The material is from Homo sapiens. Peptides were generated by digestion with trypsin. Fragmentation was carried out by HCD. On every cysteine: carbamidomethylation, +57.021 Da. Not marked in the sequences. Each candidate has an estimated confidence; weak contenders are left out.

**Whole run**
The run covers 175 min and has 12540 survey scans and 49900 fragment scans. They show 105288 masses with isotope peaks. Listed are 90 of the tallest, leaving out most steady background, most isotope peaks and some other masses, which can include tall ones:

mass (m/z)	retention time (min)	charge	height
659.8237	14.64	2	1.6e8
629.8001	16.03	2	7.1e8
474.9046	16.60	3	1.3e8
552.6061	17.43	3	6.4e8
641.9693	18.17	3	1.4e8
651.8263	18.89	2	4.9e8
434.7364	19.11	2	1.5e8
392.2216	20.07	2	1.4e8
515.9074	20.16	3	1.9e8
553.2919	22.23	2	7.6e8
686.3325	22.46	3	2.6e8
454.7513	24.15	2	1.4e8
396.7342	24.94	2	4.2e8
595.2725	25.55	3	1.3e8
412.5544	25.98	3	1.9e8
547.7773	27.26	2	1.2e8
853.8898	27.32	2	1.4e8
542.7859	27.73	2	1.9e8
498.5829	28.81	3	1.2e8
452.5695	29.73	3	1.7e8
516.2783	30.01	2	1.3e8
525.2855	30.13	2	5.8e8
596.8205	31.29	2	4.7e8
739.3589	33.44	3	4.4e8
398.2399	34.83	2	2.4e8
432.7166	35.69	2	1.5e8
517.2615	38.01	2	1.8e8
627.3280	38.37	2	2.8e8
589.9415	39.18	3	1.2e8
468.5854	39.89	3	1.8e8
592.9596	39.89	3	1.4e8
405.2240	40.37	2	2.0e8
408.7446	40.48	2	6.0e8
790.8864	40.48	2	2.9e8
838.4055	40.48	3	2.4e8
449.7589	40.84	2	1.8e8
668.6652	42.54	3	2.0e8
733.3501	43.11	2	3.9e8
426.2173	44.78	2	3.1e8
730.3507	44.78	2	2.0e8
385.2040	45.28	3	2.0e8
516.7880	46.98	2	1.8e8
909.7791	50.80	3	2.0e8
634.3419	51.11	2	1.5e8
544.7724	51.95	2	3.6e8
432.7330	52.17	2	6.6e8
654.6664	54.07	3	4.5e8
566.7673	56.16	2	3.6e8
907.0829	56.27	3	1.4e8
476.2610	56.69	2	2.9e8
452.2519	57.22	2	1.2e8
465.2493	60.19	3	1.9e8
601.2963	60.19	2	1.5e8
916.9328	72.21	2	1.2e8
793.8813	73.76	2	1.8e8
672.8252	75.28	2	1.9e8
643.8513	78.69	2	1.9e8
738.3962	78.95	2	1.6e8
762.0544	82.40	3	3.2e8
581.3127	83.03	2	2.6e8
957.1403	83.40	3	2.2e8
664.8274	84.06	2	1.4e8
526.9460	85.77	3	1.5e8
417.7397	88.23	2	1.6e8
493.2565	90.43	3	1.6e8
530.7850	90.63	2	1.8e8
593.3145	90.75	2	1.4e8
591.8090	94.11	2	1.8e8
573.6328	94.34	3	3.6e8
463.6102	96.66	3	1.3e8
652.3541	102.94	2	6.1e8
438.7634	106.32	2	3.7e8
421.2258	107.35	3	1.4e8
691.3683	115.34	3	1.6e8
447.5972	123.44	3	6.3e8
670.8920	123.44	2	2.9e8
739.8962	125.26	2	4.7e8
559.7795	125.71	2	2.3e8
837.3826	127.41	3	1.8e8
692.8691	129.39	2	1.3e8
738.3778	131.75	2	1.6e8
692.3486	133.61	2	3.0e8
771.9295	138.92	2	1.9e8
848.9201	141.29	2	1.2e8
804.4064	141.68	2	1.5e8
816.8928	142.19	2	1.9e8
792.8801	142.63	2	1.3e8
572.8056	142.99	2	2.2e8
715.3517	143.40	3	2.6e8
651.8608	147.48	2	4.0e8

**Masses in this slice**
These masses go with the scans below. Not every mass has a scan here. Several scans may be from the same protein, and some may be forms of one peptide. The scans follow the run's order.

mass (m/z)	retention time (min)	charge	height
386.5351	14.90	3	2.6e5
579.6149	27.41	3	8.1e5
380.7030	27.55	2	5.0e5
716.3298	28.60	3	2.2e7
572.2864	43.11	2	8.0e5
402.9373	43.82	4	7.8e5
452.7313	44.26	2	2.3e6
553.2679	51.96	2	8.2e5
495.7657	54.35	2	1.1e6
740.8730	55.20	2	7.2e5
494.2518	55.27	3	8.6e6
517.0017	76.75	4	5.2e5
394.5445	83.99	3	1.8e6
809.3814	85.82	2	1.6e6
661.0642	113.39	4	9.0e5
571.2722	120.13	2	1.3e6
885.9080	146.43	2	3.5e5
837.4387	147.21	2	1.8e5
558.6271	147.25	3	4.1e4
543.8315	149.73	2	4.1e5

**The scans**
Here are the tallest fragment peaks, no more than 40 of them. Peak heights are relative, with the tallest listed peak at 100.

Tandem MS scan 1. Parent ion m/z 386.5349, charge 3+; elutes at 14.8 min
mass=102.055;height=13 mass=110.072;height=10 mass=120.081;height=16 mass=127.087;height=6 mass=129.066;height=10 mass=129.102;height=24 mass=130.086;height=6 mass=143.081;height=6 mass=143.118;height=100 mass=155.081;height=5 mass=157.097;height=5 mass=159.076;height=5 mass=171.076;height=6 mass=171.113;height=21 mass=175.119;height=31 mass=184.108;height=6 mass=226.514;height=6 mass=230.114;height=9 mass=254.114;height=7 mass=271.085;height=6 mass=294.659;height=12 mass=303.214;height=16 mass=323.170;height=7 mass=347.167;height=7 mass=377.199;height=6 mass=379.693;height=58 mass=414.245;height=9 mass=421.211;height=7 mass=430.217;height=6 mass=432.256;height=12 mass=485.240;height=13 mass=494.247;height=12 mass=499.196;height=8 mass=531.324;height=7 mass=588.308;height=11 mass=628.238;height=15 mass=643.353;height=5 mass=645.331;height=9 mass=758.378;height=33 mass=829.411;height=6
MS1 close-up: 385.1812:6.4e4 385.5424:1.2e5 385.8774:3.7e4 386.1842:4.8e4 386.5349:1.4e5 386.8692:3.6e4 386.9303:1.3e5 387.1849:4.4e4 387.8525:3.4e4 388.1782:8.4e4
Ions assigned: 143.118 a2 | 379.693 y7(2+) | 758.378 y7 | 175.119 y1 | 171.113 b2 | 485.240 y10-18(2+) | 494.247 y10(2+) | 294.659 y5(2+) | 588.308 y5 | 129.066 int AG | 645.331 y6 | 230.114 int AGT | 421.211 y8-18(2+) | 347.167 y3 | 323.170 y6(2+) | 171.076 int P[+15.9949]G | 430.217 y8(2+) | 143.081 int P[+15.9949]G-28 | 159.076 int GT
Proposed peptide: GIAGTP[+15.9949]GP[+15.9949]KGDR (confidence 0.75)
From: Collagen alpha-2(V) chain (COL5A2, P05997), if the peptide is right

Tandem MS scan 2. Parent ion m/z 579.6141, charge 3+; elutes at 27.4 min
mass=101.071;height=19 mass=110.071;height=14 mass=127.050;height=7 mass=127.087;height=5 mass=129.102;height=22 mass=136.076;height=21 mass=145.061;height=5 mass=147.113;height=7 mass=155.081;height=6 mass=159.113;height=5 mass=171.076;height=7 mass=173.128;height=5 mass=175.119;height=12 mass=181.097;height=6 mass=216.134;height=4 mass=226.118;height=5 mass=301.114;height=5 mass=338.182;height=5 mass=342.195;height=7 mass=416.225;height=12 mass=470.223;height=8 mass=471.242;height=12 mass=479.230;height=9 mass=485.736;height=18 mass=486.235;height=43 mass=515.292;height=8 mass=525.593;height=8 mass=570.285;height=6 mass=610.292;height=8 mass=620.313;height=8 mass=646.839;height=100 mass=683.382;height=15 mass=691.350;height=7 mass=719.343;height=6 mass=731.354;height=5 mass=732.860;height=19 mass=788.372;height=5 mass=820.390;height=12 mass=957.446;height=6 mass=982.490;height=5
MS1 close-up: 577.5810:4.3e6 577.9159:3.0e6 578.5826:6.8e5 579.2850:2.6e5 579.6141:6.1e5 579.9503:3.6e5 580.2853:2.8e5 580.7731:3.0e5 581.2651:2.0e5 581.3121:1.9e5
Ions assigned: 646.839 y13(2+) | 101.071 immonium Q | 732.860 y15(2+) | 683.382 y7 | 416.225 y4 | 175.119 y1 | 610.292 int PGRP[+15.9949]GE | 127.050 b2-18 | 342.195 y7(2+) | 301.114 int QGD | 145.061 b2 | 788.372 y16-17(2+) | 982.490 y10
Proposed peptide: GSQGDPGRP[+15.9949]GEPGLP[+15.9949]GAR (confidence 0.35)
From: Collagen alpha-2(V) chain (COL5A2, P05997), if the peptide is right

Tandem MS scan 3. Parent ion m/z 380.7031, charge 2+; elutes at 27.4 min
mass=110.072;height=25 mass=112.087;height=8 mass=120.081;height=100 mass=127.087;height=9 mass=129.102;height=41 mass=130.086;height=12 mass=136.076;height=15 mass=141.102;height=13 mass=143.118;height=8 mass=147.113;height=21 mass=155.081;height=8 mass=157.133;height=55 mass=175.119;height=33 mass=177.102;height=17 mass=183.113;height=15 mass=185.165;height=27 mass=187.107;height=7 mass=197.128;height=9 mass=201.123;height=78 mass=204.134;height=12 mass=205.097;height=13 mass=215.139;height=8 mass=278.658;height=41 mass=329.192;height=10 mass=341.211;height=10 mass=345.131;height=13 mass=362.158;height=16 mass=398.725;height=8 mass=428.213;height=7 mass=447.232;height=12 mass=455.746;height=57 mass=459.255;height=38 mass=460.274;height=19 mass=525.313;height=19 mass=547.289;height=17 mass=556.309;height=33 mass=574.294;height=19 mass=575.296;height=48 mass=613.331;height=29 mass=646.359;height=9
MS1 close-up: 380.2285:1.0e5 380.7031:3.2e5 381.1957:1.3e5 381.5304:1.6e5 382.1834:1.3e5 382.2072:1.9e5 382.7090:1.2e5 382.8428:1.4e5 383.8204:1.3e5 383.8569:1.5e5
Ions assigned: 120.081 immonium F | 129.102 y1-18 | 278.658 y6(2+) | 459.255 y5 | 556.309 y6 | 613.331 y7 | 147.113 y1 | 177.102 a2 | 205.097 b2 | 130.086 y1-17 | 204.134 y2 | 187.107 y2-17
Proposed peptide: FGPPGTGK (confidence 0.99)
From: 26S proteasome regulatory subunit 7 (PSMC2, P35998) (or a close relative)

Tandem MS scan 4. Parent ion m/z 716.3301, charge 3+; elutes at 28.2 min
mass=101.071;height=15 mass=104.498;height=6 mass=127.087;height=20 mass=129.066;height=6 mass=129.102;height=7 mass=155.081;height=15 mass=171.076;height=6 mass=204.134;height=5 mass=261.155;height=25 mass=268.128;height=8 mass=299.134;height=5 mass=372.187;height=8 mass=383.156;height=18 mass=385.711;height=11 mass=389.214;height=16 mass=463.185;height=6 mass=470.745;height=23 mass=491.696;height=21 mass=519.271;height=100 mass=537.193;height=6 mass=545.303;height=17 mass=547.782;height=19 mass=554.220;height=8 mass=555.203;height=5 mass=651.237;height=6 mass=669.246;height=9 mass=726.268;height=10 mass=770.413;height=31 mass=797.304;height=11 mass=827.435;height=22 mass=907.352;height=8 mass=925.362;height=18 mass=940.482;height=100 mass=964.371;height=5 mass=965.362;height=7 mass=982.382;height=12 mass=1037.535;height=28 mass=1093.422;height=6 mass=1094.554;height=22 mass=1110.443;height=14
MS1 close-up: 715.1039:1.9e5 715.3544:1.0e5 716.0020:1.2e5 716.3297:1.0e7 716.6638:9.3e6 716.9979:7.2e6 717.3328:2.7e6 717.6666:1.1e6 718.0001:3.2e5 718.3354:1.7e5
Ions assigned: 1094.554 y9 | 491.696 b8(2+) | 547.782 y9(2+) | 925.362 b7 | 982.382 b8 | 268.128 b4(2+) | 907.352 b7-18 | 965.362 b8-17 | 463.185 b7(2+) | 964.371 b8-18
Proposed peptide: AFRCETCGASFVRDDSLR (confidence 0.50)
From: Zinc finger protein 64 (ZFP64, Q9NTW7), if the peptide is right

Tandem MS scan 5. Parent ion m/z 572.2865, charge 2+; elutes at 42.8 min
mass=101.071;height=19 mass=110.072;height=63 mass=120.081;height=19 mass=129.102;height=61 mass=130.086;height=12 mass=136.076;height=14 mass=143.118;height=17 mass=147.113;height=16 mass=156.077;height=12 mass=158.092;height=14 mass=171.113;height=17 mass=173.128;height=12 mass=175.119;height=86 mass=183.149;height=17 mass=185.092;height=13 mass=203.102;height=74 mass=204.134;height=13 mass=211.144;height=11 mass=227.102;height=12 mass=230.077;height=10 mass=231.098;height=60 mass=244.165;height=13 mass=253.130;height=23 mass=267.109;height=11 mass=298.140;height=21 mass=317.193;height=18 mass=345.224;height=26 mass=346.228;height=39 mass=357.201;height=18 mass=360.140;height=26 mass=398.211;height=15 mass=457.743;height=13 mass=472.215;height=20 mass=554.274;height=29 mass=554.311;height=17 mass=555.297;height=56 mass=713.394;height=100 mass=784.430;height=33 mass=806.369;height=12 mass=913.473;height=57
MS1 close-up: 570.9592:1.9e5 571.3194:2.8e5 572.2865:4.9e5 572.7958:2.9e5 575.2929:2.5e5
Ions assigned: 713.394 y7 | 175.119 y1 | 203.102 a2 | 231.098 b2 | 913.473 y9 | 784.430 y8 | 360.140 b3 | 298.140 int EAP | 317.193 y3 | 357.201 y7(2+) | 158.092 y1-17
Proposed peptide: TEEAPALDAAR (confidence 0.99)
From: IQ motif and SEC7 domain-containing protein 1 (IQSEC1, Q6DN90)

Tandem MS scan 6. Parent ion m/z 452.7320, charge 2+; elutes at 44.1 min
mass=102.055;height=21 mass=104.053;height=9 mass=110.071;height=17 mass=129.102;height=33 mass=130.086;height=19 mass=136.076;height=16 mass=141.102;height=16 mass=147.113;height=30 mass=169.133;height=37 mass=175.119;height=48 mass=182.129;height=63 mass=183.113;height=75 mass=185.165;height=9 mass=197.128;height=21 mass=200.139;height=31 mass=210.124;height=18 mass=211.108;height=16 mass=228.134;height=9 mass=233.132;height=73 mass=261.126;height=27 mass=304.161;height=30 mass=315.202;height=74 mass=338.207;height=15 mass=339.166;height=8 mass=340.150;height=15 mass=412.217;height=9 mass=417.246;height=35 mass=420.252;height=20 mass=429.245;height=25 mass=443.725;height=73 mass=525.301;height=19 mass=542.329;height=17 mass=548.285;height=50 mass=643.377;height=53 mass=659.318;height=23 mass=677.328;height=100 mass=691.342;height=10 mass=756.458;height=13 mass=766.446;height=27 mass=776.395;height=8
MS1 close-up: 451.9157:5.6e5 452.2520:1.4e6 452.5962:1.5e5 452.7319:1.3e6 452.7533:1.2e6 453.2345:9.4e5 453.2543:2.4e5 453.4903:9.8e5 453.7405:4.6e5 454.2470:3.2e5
Ions assigned: 677.328 y5 | 443.725 precursor-18(2+) | 548.285 y4 | 175.119 y1 | 417.246 y3 | 200.139 a2 | 304.161 y2 | 659.318 y5-18 | 102.055 immonium E | 210.124 b2-18 | 211.108 b2-17 | 340.150 b3-17 | 104.053 immonium M | 228.134 b2 | 339.166 y5(2+) | 776.395 y6
Proposed peptide: QVEMLER (confidence 0.99)
From: IQ motif and SEC7 domain-containing protein 1 (IQSEC1, Q6DN90)
Probable second peptide in the scan: M[+15.9949]LTINPAK (2+, m/z 452.25): 147.113 y1 | 261.126 b2 | 315.202 y3 | 429.245 y4 | 542.329 y5 | 643.377 y6 | 756.458 y7

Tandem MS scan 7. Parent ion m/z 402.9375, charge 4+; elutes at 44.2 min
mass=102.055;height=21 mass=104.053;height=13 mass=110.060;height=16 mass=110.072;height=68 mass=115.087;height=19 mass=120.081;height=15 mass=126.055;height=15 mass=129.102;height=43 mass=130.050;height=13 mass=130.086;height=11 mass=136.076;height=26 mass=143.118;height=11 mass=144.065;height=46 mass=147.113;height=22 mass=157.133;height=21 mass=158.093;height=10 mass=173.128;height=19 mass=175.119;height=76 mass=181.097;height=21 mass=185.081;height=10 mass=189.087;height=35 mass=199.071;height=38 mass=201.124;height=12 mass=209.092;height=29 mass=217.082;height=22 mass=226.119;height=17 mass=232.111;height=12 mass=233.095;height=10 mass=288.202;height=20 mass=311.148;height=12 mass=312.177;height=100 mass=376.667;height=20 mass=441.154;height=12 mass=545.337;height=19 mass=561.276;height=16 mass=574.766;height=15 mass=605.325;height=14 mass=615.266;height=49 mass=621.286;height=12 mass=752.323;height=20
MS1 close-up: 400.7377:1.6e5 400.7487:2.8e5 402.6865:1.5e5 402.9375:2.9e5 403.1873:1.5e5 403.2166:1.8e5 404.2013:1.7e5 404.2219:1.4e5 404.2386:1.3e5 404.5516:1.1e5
Ions assigned: 312.177 y2 | 175.119 y1 | 110.072 immonium H | 615.266 y5 | 199.071 b2-18 | 189.087 a2 | 217.082 b2 | 102.055 immonium E | 376.667 y6(2+) | 752.323 y6 | 226.119 int PQ | 574.766 y10-17(2+) | 104.053 immonium M | 441.154 int HGMD | 158.093 y1-17
Proposed peptide: DTEPQTALHGMDHR picked at isotope +1 (confidence 0.90)
From: IQ motif and SEC7 domain-containing protein 1 (IQSEC1, Q6DN90)

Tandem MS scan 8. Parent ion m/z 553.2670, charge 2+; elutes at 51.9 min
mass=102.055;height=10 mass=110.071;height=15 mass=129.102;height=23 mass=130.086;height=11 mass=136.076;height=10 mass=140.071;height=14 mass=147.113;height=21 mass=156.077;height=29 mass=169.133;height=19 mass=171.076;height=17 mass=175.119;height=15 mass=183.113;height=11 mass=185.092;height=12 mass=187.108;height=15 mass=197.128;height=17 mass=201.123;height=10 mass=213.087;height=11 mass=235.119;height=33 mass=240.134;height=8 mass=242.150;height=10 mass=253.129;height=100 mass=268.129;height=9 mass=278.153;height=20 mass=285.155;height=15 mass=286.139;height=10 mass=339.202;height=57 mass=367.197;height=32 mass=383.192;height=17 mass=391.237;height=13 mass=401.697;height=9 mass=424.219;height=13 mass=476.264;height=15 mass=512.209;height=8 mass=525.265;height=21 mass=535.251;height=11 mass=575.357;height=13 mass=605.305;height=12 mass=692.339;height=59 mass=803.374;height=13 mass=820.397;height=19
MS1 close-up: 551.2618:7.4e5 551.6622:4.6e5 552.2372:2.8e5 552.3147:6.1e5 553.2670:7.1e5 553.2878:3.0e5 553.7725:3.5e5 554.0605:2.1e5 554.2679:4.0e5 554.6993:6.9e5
Ions assigned: 692.339 y6 | 820.397 y7 | 175.119 y1 | 476.264 y4 | 803.374 y7-17 | 605.305 y5 | 286.139 b3 | 268.129 b3-18 | 401.697 y7-18(2+)
Proposed peptide: GDLQSQ[+0.9840]AMVR (confidence 0.99)
From: Collagen alpha-1(XIV) chain (COL14A1, Q05707)

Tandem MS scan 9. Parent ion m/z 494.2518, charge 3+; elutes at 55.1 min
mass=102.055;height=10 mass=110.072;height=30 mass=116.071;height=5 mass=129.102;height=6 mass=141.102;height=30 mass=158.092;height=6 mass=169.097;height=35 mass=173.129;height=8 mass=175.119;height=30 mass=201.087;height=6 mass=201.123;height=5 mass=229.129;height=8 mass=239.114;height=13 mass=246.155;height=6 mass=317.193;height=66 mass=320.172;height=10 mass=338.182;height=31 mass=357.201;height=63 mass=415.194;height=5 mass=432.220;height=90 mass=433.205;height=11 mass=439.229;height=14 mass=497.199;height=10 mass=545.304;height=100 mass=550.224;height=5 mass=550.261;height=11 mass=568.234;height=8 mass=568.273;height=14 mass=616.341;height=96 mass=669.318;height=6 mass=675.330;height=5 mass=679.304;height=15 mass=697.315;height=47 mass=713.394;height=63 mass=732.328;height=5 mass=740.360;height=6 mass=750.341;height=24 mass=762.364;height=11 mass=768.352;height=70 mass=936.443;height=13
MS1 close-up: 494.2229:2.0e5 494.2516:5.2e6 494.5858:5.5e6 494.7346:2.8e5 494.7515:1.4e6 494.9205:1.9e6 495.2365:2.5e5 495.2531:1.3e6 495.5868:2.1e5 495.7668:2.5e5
Against scan 5, the neutral mass is about 337.18 Da heavier. Shared peaks include scan 5's y1, y3, y7 and y7(2+). Shifted by that mass: that scan's b2 to 568.273 (b5 here), b3 to 697.315 (b6 here).
Ions assigned: 545.304 y5 | 616.341 y6 | 432.220 y4 | 768.352 b7 | 317.193 y3 | 357.201 y7(2+) | 713.394 y7 | 697.315 b6 | 169.097 int AP | 338.182 b3 | 175.119 y1 | 110.072 immonium H | 141.102 int AP-28 | 750.341 b7-18 | 679.304 b6-18 | 568.273 b5 | 439.229 b4 | 936.443 b9 | 239.114 int HT | 550.261 b5-18 | 433.205 b8(2+) | 497.199 int HTEE | 320.172 b3-18 | 102.055 immonium E | 229.129 y2-17 | 173.129 a2 | 669.318 a6 | 740.360 a7 | 246.155 y2 | 158.092 y1-17 | 201.087 int EA | 415.194 y4-17 | 201.123 b2
Proposed peptide: SLHTEEAPALDAAR (confidence 0.99)
From: IQ motif and SEC7 domain-containing protein 1 (IQSEC1, Q6DN90)

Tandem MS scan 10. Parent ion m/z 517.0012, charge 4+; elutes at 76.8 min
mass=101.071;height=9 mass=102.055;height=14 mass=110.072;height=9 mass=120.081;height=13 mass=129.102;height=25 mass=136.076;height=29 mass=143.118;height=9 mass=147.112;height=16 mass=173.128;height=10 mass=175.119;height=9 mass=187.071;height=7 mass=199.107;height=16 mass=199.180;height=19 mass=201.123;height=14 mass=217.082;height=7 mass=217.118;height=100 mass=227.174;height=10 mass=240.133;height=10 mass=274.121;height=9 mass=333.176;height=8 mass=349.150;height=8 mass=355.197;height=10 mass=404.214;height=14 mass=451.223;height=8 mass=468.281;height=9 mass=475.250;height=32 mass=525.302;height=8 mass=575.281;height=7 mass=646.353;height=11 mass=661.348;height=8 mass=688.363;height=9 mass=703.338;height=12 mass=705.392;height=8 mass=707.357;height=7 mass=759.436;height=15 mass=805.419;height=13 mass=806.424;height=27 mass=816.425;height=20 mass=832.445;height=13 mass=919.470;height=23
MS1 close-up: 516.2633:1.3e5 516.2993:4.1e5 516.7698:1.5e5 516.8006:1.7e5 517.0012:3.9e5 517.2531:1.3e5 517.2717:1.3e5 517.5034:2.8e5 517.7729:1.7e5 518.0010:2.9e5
Ions assigned: 475.250 y5 | 136.076 immonium Y | 129.102 y1-18 | 147.112 y1 | 102.055 a1 | 404.214 y4 | 120.081 immonium F | 240.133 b2-18 | 110.072 immonium H | 333.176 y3 | 661.348 y7
Proposed peptide: EKYPSHSFIGEESVAAGEK (confidence 0.90)
From: Inositol monophosphatase 1 (IMPA1, P29218)

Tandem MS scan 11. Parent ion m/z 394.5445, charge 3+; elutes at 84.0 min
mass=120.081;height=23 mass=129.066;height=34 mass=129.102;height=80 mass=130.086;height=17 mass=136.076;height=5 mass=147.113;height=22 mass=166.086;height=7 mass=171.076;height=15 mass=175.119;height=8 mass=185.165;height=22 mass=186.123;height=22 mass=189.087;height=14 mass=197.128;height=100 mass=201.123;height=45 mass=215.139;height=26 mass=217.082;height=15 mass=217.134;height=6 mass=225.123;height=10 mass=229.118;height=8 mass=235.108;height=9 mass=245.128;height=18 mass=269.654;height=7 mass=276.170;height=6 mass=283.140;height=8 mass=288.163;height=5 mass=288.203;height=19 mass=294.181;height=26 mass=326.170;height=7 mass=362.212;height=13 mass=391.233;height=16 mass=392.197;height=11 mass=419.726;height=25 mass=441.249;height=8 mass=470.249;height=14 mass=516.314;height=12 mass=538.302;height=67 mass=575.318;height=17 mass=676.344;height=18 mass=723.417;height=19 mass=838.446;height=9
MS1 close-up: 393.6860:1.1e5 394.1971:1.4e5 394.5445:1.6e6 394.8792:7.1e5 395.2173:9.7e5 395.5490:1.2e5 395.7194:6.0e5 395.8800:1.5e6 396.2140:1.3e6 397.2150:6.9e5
Ions assigned: 129.102 y1-18 | 215.139 a2 | 294.181 y2 | 419.726 y7(2+) | 120.081 immonium F | 147.113 y1 | 130.086 y1-17 | 470.249 y8(2+) | 225.123 b2-18 | 838.446 y7 | 326.170 b3-18 | 276.170 y2-18 | 136.076 immonium Y
Proposed peptide: IETIPNGYFK (confidence 0.90)
From: Prolargin (PRELP, P51888)

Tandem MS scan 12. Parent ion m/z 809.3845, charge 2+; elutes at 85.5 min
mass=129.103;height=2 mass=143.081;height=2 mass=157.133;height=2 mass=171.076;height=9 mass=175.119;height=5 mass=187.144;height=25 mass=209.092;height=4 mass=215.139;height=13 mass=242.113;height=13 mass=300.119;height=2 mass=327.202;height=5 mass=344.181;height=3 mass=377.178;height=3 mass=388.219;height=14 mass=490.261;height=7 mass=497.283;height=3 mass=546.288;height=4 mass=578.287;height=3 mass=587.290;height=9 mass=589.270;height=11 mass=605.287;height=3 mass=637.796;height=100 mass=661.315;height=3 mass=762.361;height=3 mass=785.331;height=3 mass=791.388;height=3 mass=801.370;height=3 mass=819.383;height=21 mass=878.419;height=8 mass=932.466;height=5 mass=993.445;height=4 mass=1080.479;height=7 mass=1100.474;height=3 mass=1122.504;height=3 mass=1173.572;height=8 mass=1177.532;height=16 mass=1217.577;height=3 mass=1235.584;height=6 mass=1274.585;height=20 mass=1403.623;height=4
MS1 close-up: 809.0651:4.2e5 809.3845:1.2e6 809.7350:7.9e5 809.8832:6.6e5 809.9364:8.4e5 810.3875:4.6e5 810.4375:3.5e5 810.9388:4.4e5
Ions assigned: 637.796 y12(2+) | 187.144 a2 | 1274.585 y12 | 1177.532 y11 | 215.139 b2 | 589.270 y11(2+) | 878.419 y8 | 490.261 y4 | 1080.479 y10 | 175.119 y1 | 993.445 y9 | 1403.623 y13 | 791.388 y7 | 605.287 y5 | 377.178 y3 | 344.181 b3 | 300.119 int PSD
Proposed peptide: TIEPPSDSSVDLSDR (confidence 0.99)
From: IQ motif and SEC7 domain-containing protein 1 (IQSEC1, Q6DN90) (or a close relative)

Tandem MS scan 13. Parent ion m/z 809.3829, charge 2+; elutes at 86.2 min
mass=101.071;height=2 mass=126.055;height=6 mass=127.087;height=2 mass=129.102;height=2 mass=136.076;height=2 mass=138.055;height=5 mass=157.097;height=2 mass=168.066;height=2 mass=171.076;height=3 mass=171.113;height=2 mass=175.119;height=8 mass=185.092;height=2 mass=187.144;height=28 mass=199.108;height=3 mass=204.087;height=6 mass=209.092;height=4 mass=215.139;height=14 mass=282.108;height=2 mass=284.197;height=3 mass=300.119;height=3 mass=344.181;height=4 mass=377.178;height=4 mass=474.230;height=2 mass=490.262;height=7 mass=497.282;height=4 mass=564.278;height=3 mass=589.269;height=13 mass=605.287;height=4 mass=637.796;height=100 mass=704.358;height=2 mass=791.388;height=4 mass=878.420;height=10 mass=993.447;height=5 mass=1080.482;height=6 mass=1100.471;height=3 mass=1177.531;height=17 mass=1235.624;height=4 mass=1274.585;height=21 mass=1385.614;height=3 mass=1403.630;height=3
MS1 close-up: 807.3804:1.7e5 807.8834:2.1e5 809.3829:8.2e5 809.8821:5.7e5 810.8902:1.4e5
Same precursor as scan 12. The peaks in common include that scan's y8, y9, y10, y11, y11(2+), y12, y12(2+) and y13.
Ions assigned: 637.796 y12(2+) | 187.144 a2 | 1274.585 y12 | 1177.531 y11 | 215.139 b2 | 589.269 y11(2+) | 878.420 y8 | 175.119 y1 | 490.262 y4 | 1080.482 y10 | 993.447 y9 | 605.287 y5 | 791.388 y7 | 344.181 b3 | 377.178 y3 | 300.119 int PSD | 1403.630 y13 | 1385.614 y13-18 | 704.358 y6 | 282.108 int PSD-18 | 185.092 int PS | 157.097 int PS-28
Proposed peptide: TIEPPSDSSVDLSDR (confidence 0.99)
From: IQ motif and SEC7 domain-containing protein 1 (IQSEC1, Q6DN90) (or a close relative)

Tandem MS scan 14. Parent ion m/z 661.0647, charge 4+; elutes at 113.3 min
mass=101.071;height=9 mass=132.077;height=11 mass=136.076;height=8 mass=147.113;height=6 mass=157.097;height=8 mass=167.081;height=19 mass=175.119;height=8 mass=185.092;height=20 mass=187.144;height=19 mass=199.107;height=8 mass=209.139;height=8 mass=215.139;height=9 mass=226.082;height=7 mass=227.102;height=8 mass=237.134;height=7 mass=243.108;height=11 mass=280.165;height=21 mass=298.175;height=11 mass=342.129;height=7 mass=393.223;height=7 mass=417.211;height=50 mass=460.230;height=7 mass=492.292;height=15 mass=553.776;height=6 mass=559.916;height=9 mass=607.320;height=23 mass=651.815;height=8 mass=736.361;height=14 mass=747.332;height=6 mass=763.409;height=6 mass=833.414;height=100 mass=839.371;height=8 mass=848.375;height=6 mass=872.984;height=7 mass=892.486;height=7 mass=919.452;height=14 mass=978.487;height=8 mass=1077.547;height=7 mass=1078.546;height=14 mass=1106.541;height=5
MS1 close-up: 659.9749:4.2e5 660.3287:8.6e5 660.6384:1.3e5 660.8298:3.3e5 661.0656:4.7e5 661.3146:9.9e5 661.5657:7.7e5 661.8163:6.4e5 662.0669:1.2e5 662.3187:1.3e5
Ions assigned: 833.414 y7 | 417.211 y7(2+) | 607.320 y5 | 280.165 b3-18 | 185.092 b2 | 167.081 b2-18 | 187.144 int TL-28 | 492.292 y4 | 736.361 y6 | 298.175 b3 | 215.139 int TL | 227.102 int PE | 175.119 y1 | 839.371 b16-18(2+) | 157.097 a2 | 199.107 int PE-28 | 651.815 y12-17(2+) | 393.223 y3 | 342.129 int PED | 848.375 b16(2+)
Proposed peptide: PSLPDTDDHKTDNTGTLPEDVAFR (confidence 0.90)
From: Acyl-coenzyme A diphosphatase NUDT19 (NUDT19, A8MXV4)

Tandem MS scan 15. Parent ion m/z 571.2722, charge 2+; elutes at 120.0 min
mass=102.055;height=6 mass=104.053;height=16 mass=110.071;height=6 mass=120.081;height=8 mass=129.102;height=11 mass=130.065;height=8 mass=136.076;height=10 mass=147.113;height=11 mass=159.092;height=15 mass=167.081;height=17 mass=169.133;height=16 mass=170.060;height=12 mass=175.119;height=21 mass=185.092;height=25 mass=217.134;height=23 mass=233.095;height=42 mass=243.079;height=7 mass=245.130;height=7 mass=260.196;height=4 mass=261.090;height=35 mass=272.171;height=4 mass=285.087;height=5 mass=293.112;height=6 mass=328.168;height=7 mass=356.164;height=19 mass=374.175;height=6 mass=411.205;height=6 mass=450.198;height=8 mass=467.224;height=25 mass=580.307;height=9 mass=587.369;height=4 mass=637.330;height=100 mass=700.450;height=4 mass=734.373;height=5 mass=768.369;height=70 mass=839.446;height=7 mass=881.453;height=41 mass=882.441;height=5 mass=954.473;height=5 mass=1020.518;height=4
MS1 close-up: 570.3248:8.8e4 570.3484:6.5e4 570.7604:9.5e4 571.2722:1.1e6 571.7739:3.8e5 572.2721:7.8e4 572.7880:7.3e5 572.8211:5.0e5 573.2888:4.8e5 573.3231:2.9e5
Ions assigned: 637.330 y5 | 768.369 y6 | 233.095 a2 | 881.453 y7 | 261.090 b2 | 467.224 y3 | 217.134 int ML-28 | 175.119 y1 | 356.164 b3-18 | 104.053 immonium M | 136.076 immonium Y | 580.307 y4 | 450.198 y3-17 | 245.130 int ML | 243.079 b2-18 | 102.055 a1 | 293.112 int YE | 374.175 b3
Proposed peptide: EMLMGIYER (confidence 0.99)
From: IQ motif and SEC7 domain-containing protein 1 (IQSEC1, Q6DN90)

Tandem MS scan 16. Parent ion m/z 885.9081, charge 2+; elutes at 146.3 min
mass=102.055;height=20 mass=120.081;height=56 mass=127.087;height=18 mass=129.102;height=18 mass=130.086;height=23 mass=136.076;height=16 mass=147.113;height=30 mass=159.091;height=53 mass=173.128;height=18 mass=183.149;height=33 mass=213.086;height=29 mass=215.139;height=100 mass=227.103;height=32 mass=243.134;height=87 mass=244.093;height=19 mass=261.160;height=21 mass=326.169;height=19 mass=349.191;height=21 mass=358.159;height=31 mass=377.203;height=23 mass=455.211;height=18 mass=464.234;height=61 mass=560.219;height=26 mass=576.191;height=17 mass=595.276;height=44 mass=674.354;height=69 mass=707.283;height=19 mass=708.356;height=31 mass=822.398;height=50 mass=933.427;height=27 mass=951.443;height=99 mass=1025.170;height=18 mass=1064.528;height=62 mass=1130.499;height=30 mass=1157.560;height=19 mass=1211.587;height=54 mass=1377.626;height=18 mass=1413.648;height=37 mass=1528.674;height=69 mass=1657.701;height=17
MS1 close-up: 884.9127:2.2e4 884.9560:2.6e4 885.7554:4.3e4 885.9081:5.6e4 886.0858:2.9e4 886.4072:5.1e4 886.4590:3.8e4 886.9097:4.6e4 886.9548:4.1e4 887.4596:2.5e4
Ions assigned: 215.139 a2 | 951.443 y8 | 243.134 b2 | 1528.674 y13 | 1064.528 y9 | 464.234 y4 | 120.081 immonium F | 1211.587 y10 | 822.398 y7 | 595.276 y5 | 1413.648 y12 | 708.356 y6 | 358.159 b3 | 147.113 y1 | 933.427 y8-18 | 560.219 b5 | 130.086 y1-17 | 377.203 y3 | 261.160 int FL | 102.055 immonium E | 244.093 int EN | 707.283 b6 | 129.102 y1-18 | 1657.701 y14
Proposed peptide: LEDSDFLENLMSTEK (confidence 0.99)
From: Acyl-coenzyme A diphosphatase NUDT19 (NUDT19, A8MXV4)

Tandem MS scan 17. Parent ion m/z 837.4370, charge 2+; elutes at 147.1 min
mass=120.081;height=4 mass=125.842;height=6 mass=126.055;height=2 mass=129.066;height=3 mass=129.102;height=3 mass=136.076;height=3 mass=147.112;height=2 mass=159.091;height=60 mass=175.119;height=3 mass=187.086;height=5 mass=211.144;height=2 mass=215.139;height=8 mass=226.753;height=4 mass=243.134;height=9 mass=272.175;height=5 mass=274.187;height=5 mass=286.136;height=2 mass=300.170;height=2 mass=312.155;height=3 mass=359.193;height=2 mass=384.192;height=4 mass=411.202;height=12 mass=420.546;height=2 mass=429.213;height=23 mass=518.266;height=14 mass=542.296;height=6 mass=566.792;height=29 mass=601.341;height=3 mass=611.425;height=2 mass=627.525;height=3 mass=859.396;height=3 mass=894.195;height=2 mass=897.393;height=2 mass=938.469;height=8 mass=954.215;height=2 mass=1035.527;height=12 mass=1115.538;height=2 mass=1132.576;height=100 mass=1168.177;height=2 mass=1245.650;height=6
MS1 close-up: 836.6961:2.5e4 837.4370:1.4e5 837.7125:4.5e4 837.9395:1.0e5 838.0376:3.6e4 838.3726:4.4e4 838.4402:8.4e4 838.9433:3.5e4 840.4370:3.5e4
Ions assigned: 1132.576 y9 | 159.091 immonium W | 566.792 y9(2+) | 429.213 b3 | 518.266 y8(2+) | 1035.527 y8 | 411.202 b3-18 | 243.134 b2 | 215.139 a2 | 938.469 y7 | 542.296 b4 | 1245.650 y10 | 272.175 int IW-28 | 274.187 y2 | 120.081 immonium F | 175.119 y1 | 136.076 immonium Y | 211.144 int LP | 300.170 int IW
Proposed peptide: EIWLPPPQFYEVR (confidence 0.99)
From: Acyl-coenzyme A diphosphatase NUDT19 (NUDT19, A8MXV4)

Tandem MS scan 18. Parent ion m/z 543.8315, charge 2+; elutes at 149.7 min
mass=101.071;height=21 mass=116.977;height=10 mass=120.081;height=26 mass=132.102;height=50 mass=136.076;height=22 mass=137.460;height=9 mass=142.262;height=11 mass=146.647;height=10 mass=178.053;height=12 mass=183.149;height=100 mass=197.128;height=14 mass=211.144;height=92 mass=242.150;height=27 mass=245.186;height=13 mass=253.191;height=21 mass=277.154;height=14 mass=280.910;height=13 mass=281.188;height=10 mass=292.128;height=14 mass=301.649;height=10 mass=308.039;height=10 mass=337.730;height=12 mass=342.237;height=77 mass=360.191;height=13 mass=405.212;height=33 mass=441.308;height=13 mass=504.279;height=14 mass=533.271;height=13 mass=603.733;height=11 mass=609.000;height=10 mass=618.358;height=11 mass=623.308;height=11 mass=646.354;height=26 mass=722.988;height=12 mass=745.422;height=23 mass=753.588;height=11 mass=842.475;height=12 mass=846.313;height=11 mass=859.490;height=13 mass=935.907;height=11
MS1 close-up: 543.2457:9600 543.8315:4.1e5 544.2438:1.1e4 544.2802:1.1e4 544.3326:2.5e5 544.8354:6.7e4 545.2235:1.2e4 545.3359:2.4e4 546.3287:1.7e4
Ions assigned: 342.237 y3 | 132.102 y1 | 405.212 int LQY | 242.150 b3 | 646.354 b6 | 745.422 b7 | 136.076 immonium Y | 101.071 a2 | 504.279 int QYLV | 441.308 y4 | 245.186 y2 | 533.271 b5 | 842.475 b8 | 618.358 a6
Proposed peptide: GALQYLVPIL (confidence 0.98)
From: Importin subunit beta-1 (KPNB1, Q14974)

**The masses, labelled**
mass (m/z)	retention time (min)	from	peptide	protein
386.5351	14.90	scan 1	GIAGTP[+15.9949]GP[+15.9949]KGDR (uncertain)	COL5A2, if the peptide is right
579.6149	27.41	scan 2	GSQGDPGRP[+15.9949]GEPGLP[+15.9949]GAR (only a guess)	COL5A2, if the peptide is right
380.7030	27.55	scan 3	FGPPGTGK	PSMC2 (or a close relative)
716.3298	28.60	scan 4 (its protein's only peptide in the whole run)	AFRCETCGASFVRDDSLR (only a guess)	ZFP64, if the peptide is right (rests on one peptide)
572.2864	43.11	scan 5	TEEAPALDAAR	IQSEC1
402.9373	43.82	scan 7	DTEPQTALHGMDHR picked at isotope +1	IQSEC1
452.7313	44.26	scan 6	QVEMLER	IQSEC1
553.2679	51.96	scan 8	GDLQSQ[+0.9840]AMVR	COL14A1
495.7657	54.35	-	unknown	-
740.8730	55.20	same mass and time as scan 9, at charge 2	SLHTEEAPALDAAR	IQSEC1
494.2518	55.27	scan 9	SLHTEEAPALDAAR	IQSEC1
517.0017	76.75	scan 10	EKYPSHSFIGEESVAAGEK	IMPA1
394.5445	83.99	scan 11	IETIPNGYFK	PRELP
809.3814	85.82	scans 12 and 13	TIEPPSDSSVDLSDR	IQSEC1 (or a close relative)
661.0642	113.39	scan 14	PSLPDTDDHKTDNTGTLPEDVAFR	NUDT19
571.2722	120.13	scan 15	EMLMGIYER	IQSEC1
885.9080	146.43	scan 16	LEDSDFLENLMSTEK	NUDT19
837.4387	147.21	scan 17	EIWLPPPQFYEVR	NUDT19
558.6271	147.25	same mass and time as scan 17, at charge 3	EIWLPPPQFYEVR	NUDT19
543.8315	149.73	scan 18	GALQYLVPIL	KPNB1

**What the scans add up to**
- Scans 5, 6, 7, 9, 12, 13 and 15: 6 peptides of IQ motif and SEC7 domain-containing protein 1 (IQSEC1, Q6DN90). These scans cover residues 120-126, 262-275, 278-291, 381-395 and 698-706 of its 963 residues. 1 of the peptides could also come from a close relative.
- Scans 14, 16 and 17: 3 peptides of Acyl-coenzyme A diphosphatase NUDT19 (NUDT19, A8MXV4). These scans cover residues 102-125, 253-265 and 313-327 of its 375 residues.